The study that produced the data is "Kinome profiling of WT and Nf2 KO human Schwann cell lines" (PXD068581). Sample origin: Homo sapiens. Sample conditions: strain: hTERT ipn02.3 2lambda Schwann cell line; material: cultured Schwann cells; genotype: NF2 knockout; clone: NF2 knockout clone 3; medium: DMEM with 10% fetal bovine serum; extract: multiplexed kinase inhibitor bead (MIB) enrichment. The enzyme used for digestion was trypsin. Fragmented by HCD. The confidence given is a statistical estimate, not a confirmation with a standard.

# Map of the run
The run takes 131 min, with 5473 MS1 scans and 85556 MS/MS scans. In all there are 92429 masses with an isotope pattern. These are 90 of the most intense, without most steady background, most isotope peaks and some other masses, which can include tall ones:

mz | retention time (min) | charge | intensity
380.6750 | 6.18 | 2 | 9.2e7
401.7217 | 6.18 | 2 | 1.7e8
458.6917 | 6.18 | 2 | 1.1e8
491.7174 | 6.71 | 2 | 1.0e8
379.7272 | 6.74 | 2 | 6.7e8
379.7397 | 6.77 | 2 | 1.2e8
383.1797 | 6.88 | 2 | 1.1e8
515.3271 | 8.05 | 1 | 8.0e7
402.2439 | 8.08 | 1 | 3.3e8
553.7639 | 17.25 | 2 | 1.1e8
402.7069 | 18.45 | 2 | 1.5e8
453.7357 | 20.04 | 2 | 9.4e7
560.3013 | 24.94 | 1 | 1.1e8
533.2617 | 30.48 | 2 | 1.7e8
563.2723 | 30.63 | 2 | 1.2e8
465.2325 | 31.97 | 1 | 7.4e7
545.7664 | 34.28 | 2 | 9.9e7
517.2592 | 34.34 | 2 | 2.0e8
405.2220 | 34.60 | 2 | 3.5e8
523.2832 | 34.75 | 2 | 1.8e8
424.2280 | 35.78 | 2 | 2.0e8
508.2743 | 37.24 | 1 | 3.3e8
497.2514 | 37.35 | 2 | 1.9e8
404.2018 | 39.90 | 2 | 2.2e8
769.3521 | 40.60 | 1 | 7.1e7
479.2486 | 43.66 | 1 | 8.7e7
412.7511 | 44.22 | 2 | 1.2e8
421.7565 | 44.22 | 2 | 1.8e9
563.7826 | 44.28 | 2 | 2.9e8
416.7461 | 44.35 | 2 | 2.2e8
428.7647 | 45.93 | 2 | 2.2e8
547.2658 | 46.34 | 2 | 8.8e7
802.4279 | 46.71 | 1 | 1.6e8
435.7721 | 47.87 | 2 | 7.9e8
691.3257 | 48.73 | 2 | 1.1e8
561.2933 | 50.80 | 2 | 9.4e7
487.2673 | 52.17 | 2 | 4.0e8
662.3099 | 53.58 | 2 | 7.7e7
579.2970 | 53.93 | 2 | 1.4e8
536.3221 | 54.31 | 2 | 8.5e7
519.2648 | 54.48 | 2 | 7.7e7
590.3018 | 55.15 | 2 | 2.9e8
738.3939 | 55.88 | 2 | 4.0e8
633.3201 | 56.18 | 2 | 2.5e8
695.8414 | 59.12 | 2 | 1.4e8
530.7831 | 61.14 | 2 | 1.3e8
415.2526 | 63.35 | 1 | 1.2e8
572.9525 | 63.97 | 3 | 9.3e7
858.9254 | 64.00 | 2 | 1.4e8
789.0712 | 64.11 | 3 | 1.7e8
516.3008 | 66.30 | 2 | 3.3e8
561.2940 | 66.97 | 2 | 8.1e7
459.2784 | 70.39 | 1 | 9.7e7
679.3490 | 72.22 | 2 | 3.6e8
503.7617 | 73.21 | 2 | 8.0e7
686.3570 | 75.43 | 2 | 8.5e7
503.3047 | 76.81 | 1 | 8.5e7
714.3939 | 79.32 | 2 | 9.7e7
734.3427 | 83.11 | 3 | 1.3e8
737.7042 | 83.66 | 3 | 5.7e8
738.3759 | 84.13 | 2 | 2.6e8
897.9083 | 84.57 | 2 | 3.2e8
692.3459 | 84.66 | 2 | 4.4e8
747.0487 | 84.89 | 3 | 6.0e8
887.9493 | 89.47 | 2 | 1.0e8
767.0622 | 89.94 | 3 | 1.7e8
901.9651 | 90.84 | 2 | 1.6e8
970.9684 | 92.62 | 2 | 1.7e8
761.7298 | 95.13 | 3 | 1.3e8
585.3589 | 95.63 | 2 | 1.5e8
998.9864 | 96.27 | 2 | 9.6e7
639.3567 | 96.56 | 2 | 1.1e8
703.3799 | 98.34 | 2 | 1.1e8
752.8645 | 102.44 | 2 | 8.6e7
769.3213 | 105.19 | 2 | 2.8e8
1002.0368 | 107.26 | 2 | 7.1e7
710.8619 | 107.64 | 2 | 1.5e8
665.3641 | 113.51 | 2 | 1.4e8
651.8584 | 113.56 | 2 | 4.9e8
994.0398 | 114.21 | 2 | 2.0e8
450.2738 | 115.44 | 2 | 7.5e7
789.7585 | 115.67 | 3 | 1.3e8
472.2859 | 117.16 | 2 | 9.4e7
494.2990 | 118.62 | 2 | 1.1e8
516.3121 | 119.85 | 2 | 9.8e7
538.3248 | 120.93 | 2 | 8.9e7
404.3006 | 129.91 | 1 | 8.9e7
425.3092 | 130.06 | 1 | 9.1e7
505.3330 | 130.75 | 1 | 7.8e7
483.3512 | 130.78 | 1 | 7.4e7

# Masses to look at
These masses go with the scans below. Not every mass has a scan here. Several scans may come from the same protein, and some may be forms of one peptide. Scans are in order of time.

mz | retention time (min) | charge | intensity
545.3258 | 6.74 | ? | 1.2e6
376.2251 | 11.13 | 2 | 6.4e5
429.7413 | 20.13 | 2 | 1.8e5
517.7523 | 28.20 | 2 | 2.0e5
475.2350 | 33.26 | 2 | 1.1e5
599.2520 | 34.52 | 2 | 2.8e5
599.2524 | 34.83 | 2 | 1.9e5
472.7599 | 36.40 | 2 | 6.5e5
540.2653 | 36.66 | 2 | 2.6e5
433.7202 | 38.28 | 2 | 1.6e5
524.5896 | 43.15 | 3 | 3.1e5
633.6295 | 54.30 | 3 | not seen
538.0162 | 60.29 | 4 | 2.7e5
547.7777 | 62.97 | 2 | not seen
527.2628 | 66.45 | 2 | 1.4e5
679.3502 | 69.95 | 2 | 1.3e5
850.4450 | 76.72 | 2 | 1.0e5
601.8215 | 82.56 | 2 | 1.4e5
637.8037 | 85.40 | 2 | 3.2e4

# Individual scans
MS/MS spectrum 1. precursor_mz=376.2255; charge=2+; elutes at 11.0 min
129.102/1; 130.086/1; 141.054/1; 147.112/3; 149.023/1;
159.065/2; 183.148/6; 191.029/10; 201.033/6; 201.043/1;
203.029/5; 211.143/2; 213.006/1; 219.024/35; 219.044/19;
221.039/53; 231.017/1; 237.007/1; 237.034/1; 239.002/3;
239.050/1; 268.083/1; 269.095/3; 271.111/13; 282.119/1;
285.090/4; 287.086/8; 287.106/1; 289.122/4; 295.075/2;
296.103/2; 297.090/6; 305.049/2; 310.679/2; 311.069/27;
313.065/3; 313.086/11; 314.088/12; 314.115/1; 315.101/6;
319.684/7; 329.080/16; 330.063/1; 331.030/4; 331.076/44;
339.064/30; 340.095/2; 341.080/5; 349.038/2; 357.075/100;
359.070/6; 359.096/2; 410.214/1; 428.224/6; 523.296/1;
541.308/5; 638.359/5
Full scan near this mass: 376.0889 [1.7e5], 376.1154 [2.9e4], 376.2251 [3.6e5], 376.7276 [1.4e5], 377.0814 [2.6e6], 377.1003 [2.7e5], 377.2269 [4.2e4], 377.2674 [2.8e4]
Match: LPISGHK 0.60
Peak labels:
319.684 y6++
428.224 y4
183.148 a2
638.359 y6
541.308 y5
147.112 y1
310.679 y6-H2O++
211.143 b2
129.102 y1-H2O
410.214 y4-H2O
523.296 y5-H2O
130.086 y1-NH3

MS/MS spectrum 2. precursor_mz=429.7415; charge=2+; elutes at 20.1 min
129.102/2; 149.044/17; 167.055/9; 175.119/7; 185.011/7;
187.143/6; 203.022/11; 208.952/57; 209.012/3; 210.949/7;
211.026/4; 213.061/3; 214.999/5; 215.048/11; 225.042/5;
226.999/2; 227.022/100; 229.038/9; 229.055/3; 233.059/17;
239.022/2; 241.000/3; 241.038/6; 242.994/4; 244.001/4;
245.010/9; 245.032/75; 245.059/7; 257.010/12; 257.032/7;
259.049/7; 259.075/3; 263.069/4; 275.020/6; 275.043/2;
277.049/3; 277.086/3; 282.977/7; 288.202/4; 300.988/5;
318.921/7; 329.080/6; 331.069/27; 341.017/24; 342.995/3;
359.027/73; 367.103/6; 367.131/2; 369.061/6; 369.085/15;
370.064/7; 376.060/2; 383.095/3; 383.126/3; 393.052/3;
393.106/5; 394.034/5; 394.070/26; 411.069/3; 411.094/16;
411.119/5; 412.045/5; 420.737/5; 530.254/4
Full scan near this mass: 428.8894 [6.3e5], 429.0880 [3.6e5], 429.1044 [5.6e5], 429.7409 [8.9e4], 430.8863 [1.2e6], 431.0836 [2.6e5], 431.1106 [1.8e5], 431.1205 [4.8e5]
Match: QSNQILR 0.90
Peak labels:
175.119 y1
420.737 p-H2O++
288.202 y2

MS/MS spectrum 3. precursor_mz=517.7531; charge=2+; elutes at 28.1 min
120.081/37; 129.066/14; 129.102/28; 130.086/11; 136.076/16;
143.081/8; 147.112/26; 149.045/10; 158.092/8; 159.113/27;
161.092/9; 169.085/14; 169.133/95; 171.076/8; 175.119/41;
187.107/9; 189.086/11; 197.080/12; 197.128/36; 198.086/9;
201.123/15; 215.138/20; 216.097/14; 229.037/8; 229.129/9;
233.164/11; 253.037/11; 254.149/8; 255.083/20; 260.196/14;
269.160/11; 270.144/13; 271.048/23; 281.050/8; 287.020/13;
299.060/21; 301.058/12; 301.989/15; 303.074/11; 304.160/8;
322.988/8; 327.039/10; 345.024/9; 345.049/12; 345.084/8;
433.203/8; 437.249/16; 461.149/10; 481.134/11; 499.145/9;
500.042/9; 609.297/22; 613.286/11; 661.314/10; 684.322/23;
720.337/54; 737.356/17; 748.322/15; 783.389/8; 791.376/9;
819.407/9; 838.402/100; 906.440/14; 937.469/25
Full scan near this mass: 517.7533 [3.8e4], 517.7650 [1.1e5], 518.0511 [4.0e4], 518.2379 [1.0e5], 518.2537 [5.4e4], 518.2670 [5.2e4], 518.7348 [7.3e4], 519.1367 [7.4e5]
Match: GASVSDEELK 0.85
Peak labels:
720.337 y6
129.102 y1-H2O
147.112 y1
260.196 y2
906.440 y8
129.066 b2
216.097 b3
130.086 y1-NH3
819.407 y7
198.086 b3-H2O

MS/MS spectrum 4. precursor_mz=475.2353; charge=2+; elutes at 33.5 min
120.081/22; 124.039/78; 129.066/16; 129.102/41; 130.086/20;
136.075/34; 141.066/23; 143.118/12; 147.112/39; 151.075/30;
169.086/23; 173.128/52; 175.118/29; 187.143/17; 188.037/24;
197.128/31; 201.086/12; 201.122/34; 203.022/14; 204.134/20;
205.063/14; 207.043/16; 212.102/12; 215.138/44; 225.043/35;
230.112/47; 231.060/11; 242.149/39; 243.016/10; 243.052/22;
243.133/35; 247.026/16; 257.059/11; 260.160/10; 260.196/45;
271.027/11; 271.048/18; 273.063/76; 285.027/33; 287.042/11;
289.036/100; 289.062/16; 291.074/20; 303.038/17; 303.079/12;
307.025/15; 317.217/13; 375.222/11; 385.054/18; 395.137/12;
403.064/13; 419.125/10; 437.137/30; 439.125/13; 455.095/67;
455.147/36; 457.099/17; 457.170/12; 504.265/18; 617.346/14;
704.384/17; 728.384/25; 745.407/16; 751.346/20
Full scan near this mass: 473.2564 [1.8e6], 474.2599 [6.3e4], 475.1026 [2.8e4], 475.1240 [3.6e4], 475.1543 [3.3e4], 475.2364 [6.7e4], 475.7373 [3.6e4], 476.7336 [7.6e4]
Match: GM[+15.9949]QLEDLK 0.90
Peak labels:
260.196 y2
129.102 y1-H2O
147.112 y1
728.384 y6-NH3
141.066 b2-CH4SO
130.086 y1-NH3
504.265 y4
745.407 y6
205.063 b2
617.346 y5
375.222 y3

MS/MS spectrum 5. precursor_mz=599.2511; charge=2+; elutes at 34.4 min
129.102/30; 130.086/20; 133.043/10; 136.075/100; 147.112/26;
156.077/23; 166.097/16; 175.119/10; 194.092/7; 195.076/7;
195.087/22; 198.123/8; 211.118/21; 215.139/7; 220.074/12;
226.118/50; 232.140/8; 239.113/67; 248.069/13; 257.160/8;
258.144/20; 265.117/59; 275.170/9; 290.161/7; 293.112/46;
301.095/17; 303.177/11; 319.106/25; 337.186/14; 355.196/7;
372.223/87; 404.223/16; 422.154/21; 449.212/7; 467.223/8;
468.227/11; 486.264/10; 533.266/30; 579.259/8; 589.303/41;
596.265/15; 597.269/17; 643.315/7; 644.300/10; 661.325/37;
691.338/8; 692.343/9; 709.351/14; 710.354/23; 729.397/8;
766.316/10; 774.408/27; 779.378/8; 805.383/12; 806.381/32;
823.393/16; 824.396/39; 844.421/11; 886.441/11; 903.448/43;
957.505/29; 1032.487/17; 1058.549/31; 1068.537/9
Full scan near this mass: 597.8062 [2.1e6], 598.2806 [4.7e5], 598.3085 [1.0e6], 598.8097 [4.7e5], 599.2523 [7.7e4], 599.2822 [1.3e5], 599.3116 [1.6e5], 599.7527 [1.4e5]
Match: unassigned

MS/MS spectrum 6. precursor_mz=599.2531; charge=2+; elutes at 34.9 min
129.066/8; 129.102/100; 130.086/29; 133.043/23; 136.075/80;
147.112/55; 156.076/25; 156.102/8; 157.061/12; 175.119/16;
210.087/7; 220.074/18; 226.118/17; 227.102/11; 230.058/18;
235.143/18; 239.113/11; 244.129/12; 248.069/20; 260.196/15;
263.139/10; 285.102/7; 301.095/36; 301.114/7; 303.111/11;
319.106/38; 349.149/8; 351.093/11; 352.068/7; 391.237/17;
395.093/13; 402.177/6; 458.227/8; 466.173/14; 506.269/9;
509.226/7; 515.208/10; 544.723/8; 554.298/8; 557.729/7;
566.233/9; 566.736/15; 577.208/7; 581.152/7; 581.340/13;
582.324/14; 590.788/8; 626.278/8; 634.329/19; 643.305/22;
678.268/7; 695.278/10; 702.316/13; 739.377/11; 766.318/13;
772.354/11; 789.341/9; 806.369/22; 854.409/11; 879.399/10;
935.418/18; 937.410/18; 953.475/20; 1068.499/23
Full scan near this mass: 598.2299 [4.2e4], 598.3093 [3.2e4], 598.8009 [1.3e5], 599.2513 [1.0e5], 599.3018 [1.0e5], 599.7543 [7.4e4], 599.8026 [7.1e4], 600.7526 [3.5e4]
Match: C[+57.0215]SALATQYM[+15.9949]H 0.99
Peak labels:
136.075 Imm-Y
319.106 b3
301.095 b3-H2O
156.076 y1
133.043 a1
248.069 b2
220.074 a2
230.058 b2-H2O
466.173 y3
766.318 y6
702.316 y6-CH4SO
303.111 y2
239.113 y2-CH4SO
879.399 y7
695.278 y5
577.208 y4-NH3
285.102 y2-H2O
402.177 y3-CH4SO

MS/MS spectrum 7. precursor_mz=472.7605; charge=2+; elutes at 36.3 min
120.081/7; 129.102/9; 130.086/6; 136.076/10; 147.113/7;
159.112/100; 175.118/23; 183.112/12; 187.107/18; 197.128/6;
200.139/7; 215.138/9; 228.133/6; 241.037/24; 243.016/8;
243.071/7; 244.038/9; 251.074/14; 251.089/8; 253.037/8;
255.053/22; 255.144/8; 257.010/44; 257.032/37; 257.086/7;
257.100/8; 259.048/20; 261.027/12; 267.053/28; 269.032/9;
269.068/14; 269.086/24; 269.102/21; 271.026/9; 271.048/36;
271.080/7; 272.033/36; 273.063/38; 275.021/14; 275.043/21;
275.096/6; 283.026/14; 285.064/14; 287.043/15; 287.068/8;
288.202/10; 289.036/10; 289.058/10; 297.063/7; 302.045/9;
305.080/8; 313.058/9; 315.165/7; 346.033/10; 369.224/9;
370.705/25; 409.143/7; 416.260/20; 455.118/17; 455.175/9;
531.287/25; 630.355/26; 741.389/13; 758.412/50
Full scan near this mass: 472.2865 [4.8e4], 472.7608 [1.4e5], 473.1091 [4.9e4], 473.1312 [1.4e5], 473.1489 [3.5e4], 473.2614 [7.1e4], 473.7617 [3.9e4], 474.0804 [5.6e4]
Match: SVQVDQLR 0.99
Peak labels:
159.112 a2
758.412 y6
630.355 y5
531.287 y4
370.705 y6-H2O++
175.118 y1
416.260 y3
187.107 b2
741.389 y6-NH3
288.202 y2
315.165 b3

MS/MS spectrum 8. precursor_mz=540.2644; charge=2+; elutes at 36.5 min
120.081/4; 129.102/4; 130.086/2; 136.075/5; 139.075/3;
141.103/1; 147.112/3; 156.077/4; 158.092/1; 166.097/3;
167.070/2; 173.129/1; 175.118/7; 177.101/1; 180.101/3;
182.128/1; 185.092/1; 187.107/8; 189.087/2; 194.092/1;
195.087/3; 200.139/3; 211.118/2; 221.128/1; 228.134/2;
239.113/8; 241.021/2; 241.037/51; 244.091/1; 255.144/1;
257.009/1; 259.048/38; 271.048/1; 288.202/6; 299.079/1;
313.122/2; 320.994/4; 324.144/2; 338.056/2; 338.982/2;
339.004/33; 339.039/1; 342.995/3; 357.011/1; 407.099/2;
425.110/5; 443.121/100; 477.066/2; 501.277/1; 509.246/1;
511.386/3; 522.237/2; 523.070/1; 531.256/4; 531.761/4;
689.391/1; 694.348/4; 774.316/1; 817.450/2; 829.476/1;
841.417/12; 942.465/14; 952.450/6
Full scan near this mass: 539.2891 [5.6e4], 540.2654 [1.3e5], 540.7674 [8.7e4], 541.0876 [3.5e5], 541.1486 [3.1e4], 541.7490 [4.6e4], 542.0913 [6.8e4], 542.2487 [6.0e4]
Match: HTFYNELR 0.99
Peak labels:
942.465 y7
841.417 y6
239.113 b2
175.118 y1
288.202 y2
136.075 Imm-Y
531.761 p-H2O++ isotope
531.256 p-H2O++
694.348 y5
120.081 Imm-F
211.118 a2
158.092 y1-NH3
774.316 b6-H2O

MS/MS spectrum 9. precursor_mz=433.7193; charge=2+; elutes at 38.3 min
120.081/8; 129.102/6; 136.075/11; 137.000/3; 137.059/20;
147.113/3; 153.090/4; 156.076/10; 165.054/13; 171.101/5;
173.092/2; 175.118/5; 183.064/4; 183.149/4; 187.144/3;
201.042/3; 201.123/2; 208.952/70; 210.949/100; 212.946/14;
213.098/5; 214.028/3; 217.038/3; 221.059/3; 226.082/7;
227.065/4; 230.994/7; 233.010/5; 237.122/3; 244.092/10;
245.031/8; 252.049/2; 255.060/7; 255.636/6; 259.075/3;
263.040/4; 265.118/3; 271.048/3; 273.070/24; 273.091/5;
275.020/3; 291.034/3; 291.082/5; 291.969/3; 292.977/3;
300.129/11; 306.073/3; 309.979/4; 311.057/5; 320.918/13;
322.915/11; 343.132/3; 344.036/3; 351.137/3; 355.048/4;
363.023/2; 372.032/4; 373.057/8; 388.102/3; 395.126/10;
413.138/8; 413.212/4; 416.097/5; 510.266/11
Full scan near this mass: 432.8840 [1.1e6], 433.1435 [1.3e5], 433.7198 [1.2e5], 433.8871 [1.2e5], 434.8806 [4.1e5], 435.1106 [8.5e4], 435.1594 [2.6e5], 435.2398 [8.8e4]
Match: ENLPISGH 0.90
Peak labels:
510.266 y5
300.129 y3
244.092 b2
156.076 y1
226.082 b2-H2O
255.636 y5++
213.098 y2
413.212 y4
227.065 b2-NH3

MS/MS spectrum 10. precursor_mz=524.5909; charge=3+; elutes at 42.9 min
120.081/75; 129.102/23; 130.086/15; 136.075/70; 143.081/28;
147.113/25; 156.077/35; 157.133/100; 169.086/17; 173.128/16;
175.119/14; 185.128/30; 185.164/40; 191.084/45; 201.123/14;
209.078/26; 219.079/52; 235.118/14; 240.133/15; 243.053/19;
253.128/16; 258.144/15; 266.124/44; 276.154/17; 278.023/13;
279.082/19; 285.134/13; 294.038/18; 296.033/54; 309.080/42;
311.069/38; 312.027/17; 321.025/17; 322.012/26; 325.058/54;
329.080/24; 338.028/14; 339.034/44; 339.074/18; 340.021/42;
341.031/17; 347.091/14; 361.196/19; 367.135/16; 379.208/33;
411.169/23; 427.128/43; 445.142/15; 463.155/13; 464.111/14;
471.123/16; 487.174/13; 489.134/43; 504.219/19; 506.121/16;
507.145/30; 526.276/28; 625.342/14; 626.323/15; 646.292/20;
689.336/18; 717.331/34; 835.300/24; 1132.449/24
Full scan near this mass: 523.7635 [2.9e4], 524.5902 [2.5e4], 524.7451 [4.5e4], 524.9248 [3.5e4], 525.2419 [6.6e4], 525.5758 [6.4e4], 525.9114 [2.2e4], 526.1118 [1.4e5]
Match: HQLFQEYDNHIK 0.65
Peak labels:
120.081 Imm-F
136.075 Imm-Y
266.124 b2
379.208 b3
526.276 b4
147.113 y1
129.102 y1-H2O
361.196 b3-H2O
130.086 y1-NH3
626.323 y5

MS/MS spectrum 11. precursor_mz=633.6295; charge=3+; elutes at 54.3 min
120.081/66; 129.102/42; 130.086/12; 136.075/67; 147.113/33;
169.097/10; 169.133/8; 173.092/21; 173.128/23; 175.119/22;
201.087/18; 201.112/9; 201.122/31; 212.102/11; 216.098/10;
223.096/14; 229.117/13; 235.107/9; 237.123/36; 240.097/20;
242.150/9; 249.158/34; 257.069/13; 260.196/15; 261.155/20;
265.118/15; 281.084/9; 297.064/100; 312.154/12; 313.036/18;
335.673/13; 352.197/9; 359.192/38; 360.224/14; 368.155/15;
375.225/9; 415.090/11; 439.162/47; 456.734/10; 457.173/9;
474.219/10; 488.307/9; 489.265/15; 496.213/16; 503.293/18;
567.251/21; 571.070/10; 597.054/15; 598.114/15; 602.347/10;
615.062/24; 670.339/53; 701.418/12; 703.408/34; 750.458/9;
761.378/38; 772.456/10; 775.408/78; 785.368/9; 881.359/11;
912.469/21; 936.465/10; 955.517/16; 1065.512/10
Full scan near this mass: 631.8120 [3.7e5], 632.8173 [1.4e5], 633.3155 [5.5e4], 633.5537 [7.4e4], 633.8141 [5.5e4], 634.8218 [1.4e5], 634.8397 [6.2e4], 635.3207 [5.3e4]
Match: ITHPTDTSNFDPVDPDK 0.90
Peak labels:
120.081 Imm-F
670.339 y6
129.102 y1-H2O
359.192 y3
147.113 y1
335.673 y6++
130.086 y1-NH3
474.219 y4
352.197 b3
785.368 y7

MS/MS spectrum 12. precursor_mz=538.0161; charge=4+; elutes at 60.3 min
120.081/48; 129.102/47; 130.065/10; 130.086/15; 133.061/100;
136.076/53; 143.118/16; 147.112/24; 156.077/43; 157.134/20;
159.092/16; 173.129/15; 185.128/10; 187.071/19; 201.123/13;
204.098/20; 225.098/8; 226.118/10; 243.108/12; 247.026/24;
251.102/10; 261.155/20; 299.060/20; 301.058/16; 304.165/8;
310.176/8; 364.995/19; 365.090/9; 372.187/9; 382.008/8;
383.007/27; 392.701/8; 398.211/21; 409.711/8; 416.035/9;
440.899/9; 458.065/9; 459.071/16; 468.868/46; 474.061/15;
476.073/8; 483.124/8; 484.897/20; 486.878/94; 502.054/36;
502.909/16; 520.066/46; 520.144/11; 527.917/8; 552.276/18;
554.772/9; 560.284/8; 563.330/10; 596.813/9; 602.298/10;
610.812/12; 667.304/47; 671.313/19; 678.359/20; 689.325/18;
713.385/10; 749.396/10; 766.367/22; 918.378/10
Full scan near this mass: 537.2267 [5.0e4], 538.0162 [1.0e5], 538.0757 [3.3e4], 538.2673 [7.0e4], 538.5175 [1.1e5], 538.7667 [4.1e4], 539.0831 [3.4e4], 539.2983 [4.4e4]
Match: M[+15.9949]GDFGSIHRPGIVVDYQNK 0.90
Peak labels:
136.076 Imm-Y
120.081 Imm-F
129.102 y1-H2O
667.304 y5
147.112 y1
766.367 y6
261.155 y2
552.276 y4
130.086 y1-NH3
713.385 y12++
372.187 y3-NH3

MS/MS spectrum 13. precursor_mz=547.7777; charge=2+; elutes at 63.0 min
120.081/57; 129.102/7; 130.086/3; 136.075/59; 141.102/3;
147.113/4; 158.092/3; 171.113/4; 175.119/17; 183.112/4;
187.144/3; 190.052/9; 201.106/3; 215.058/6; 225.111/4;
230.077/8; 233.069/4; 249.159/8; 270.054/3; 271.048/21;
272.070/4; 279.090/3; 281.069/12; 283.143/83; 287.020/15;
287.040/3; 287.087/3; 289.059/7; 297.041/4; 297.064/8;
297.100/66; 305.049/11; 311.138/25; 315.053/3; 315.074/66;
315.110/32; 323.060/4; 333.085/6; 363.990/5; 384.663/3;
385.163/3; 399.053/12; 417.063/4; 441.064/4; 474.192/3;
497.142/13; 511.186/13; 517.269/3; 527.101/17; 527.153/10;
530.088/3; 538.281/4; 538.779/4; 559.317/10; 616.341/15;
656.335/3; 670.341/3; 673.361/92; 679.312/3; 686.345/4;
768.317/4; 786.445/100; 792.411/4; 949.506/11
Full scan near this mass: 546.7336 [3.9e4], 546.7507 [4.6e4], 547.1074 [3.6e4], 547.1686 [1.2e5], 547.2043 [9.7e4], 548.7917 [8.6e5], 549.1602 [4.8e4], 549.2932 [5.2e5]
Match: no reliable match

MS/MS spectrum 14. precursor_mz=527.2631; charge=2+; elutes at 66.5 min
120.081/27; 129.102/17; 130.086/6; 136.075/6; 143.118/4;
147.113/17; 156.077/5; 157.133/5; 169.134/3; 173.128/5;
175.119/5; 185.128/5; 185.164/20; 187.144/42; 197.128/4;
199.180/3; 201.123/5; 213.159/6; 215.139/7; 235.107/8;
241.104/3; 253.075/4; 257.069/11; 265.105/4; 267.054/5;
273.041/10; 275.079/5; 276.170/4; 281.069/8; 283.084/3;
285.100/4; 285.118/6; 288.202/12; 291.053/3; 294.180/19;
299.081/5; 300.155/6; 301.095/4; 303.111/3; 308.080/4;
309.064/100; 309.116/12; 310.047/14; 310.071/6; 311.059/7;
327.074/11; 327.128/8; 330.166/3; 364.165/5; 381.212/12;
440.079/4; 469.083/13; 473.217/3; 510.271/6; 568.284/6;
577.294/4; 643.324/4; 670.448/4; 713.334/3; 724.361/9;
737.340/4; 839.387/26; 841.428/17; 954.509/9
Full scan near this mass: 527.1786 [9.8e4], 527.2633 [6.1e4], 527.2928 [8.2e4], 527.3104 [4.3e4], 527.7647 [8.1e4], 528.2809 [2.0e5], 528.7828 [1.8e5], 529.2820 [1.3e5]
Match: TIDFSSDLR 0.98
Peak labels:
187.144 a2
120.081 Imm-F
839.387 y7
288.202 y2
724.361 y6
215.139 b2
175.119 y1
197.128 b2-H2O
577.294 y5
330.166 b3

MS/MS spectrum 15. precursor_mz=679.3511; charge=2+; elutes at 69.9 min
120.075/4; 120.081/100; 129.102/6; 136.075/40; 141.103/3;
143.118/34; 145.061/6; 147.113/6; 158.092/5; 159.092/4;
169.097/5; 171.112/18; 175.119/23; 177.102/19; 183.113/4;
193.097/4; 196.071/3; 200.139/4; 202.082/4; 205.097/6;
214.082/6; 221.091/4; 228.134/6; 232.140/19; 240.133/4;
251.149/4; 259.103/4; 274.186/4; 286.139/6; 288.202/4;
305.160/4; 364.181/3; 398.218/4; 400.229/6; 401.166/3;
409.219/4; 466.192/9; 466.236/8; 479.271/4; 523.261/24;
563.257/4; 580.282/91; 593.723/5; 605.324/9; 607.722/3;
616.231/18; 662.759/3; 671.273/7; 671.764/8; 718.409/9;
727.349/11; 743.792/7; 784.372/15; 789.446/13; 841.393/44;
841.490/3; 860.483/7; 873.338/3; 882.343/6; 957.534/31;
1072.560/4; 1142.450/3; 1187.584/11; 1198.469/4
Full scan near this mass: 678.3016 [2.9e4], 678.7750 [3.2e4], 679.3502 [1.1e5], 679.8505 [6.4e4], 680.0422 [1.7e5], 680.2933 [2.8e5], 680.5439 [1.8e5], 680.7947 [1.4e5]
Match: AVDDPAAITSEIR 0.99
Peak labels:
143.118 a2
957.534 y9
175.119 y1
171.112 b2
789.446 y7
1187.584 y11
718.409 y6
605.324 y5
860.483 y8
286.139 b3
158.092 y1-NH3
288.202 y2
479.271 y9++
1072.560 y10
240.133 internal PAA
401.166 b4

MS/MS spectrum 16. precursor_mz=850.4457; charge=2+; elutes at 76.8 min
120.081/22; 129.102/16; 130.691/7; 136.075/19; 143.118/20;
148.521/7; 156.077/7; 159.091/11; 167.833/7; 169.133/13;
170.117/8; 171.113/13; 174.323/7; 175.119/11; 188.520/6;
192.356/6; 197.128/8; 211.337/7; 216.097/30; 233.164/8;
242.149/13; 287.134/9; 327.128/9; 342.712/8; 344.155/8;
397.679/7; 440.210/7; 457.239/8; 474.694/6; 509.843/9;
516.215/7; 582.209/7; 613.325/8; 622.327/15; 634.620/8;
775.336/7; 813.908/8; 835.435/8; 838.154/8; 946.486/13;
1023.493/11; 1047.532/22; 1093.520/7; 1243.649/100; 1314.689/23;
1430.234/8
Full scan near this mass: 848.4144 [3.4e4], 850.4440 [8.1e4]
Match: GISQAPVTATEDLEIR 0.90
Peak labels:
1243.649 y11
216.097 internal SQ
1314.689 y12
1047.532 y9
143.118 a2
622.327 y11++
946.486 y8
171.113 b2
169.133 internal PV-CO
175.119 y1
287.134 internal SQA
613.325 y11-H2O++
457.239 b5
197.128 internal PV
440.210 b5-NH3

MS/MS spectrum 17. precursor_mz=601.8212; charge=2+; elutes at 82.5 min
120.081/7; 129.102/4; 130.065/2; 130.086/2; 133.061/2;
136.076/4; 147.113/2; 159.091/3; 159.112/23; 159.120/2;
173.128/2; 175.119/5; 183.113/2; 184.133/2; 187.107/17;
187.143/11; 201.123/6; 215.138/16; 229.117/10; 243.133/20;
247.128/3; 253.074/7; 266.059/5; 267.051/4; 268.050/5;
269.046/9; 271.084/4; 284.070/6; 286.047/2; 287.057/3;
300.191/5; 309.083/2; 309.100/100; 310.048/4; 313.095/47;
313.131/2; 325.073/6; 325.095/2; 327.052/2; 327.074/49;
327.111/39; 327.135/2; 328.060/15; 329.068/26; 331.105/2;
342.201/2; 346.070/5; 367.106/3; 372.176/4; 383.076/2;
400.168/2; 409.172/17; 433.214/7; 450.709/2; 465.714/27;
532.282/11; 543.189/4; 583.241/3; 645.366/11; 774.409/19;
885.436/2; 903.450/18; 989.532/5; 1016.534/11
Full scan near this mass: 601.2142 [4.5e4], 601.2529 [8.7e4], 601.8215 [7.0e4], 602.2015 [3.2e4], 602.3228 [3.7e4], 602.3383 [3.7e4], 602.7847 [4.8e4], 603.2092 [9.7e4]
Match: SVLEELVNSGR 0.99
Peak labels:
159.112 a2
774.409 y7
903.450 y8
187.107 b2
1016.534 y9
532.282 y5
645.366 y6
433.214 y4
175.119 y1
300.191 b3
885.436 y8-H2O

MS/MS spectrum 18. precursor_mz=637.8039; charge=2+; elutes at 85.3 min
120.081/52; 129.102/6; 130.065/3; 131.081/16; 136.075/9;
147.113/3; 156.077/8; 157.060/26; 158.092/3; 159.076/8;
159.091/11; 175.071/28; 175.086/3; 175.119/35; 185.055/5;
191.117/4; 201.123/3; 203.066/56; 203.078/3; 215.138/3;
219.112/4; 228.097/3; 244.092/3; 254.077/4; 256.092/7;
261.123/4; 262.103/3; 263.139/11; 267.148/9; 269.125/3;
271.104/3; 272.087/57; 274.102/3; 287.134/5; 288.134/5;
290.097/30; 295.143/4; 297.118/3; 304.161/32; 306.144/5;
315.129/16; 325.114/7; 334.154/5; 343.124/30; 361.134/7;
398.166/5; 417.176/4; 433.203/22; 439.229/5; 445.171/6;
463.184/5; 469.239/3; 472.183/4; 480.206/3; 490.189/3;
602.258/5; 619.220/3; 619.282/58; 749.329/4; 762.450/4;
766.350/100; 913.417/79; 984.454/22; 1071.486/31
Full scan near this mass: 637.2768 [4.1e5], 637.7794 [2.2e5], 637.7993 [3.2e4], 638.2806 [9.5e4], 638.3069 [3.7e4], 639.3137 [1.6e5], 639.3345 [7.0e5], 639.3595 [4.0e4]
Match: unidentified
A peptide near this m/z would explain some peaks: SDSAFFWEER, 2+, precursor 637.28. Ions: y1 175.119, b2 203.066, b3 290.097, y2 304.161, b4 361.134, y3 433.203, y4 619.282, y5 766.350, y6 913.417, y7 984.454, y8 1071.486

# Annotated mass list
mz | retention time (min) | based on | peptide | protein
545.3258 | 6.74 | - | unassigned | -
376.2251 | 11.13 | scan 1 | LPISGHK (uncertain) | FLG, a contaminant, if the peptide is right
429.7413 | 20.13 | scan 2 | QSNQILR | IKBKG
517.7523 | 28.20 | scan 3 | GASVSDEELK | CHCHD3
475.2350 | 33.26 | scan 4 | GM[+15.9949]QLEDLK | IKBKG
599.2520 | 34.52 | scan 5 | unassigned | -
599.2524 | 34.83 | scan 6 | C[+57.0215]SALATQYM[+15.9949]H | CHCHD3
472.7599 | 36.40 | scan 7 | SVQVDQLR | IKBKG
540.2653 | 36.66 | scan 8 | HTFYNELR | ACTG1 (or a close relative)
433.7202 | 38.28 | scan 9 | ENLPISGH | FLG, a contaminant
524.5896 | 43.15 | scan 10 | HQLFQEYDNHIK (uncertain) | IKBKG, if the peptide is right
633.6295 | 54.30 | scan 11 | ITHPTDTSNFDPVDPDK | LATS1
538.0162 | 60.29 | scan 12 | M[+15.9949]GDFGSIHRPGIVVDYQNK | ZNF326
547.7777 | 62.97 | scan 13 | unassigned | -
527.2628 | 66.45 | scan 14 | TIDFSSDLR | LATS1
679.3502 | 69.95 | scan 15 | AVDDPAAITSEIR | UFL1
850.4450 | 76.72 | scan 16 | GISQAPVTATEDLEIR | ADCK1
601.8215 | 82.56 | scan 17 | SVLEELVNSGR | UFL1
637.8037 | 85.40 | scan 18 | unassigned | -

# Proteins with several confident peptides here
- Scans 2, 4 and 7: 3 peptides of NF-kappa-B essential modulator (IKBKG, Q9Y6K9). These scans cover residues 67-73, 196-203 and 257-264 of its 419 residues. Scan 10 may belong here too.
- Scans 3 and 6: 2 peptides of MICOS complex subunit MIC19 (CHCHD3, Q9NX63). These scans cover residues 54-63 and 204-213 of its 227 residues.
- Scans 11 and 14: 2 peptides of Serine/threonine-protein kinase LATS1 (LATS1, O95835). These scans cover residues 1012-1020 and 1030-1046 of its 1130 residues.
- Scans 15 and 17: 2 peptides of E3 UFM1-protein ligase 1 (UFL1, O94874). These scans cover residues 219-229 and 596-608 of its 794 residues.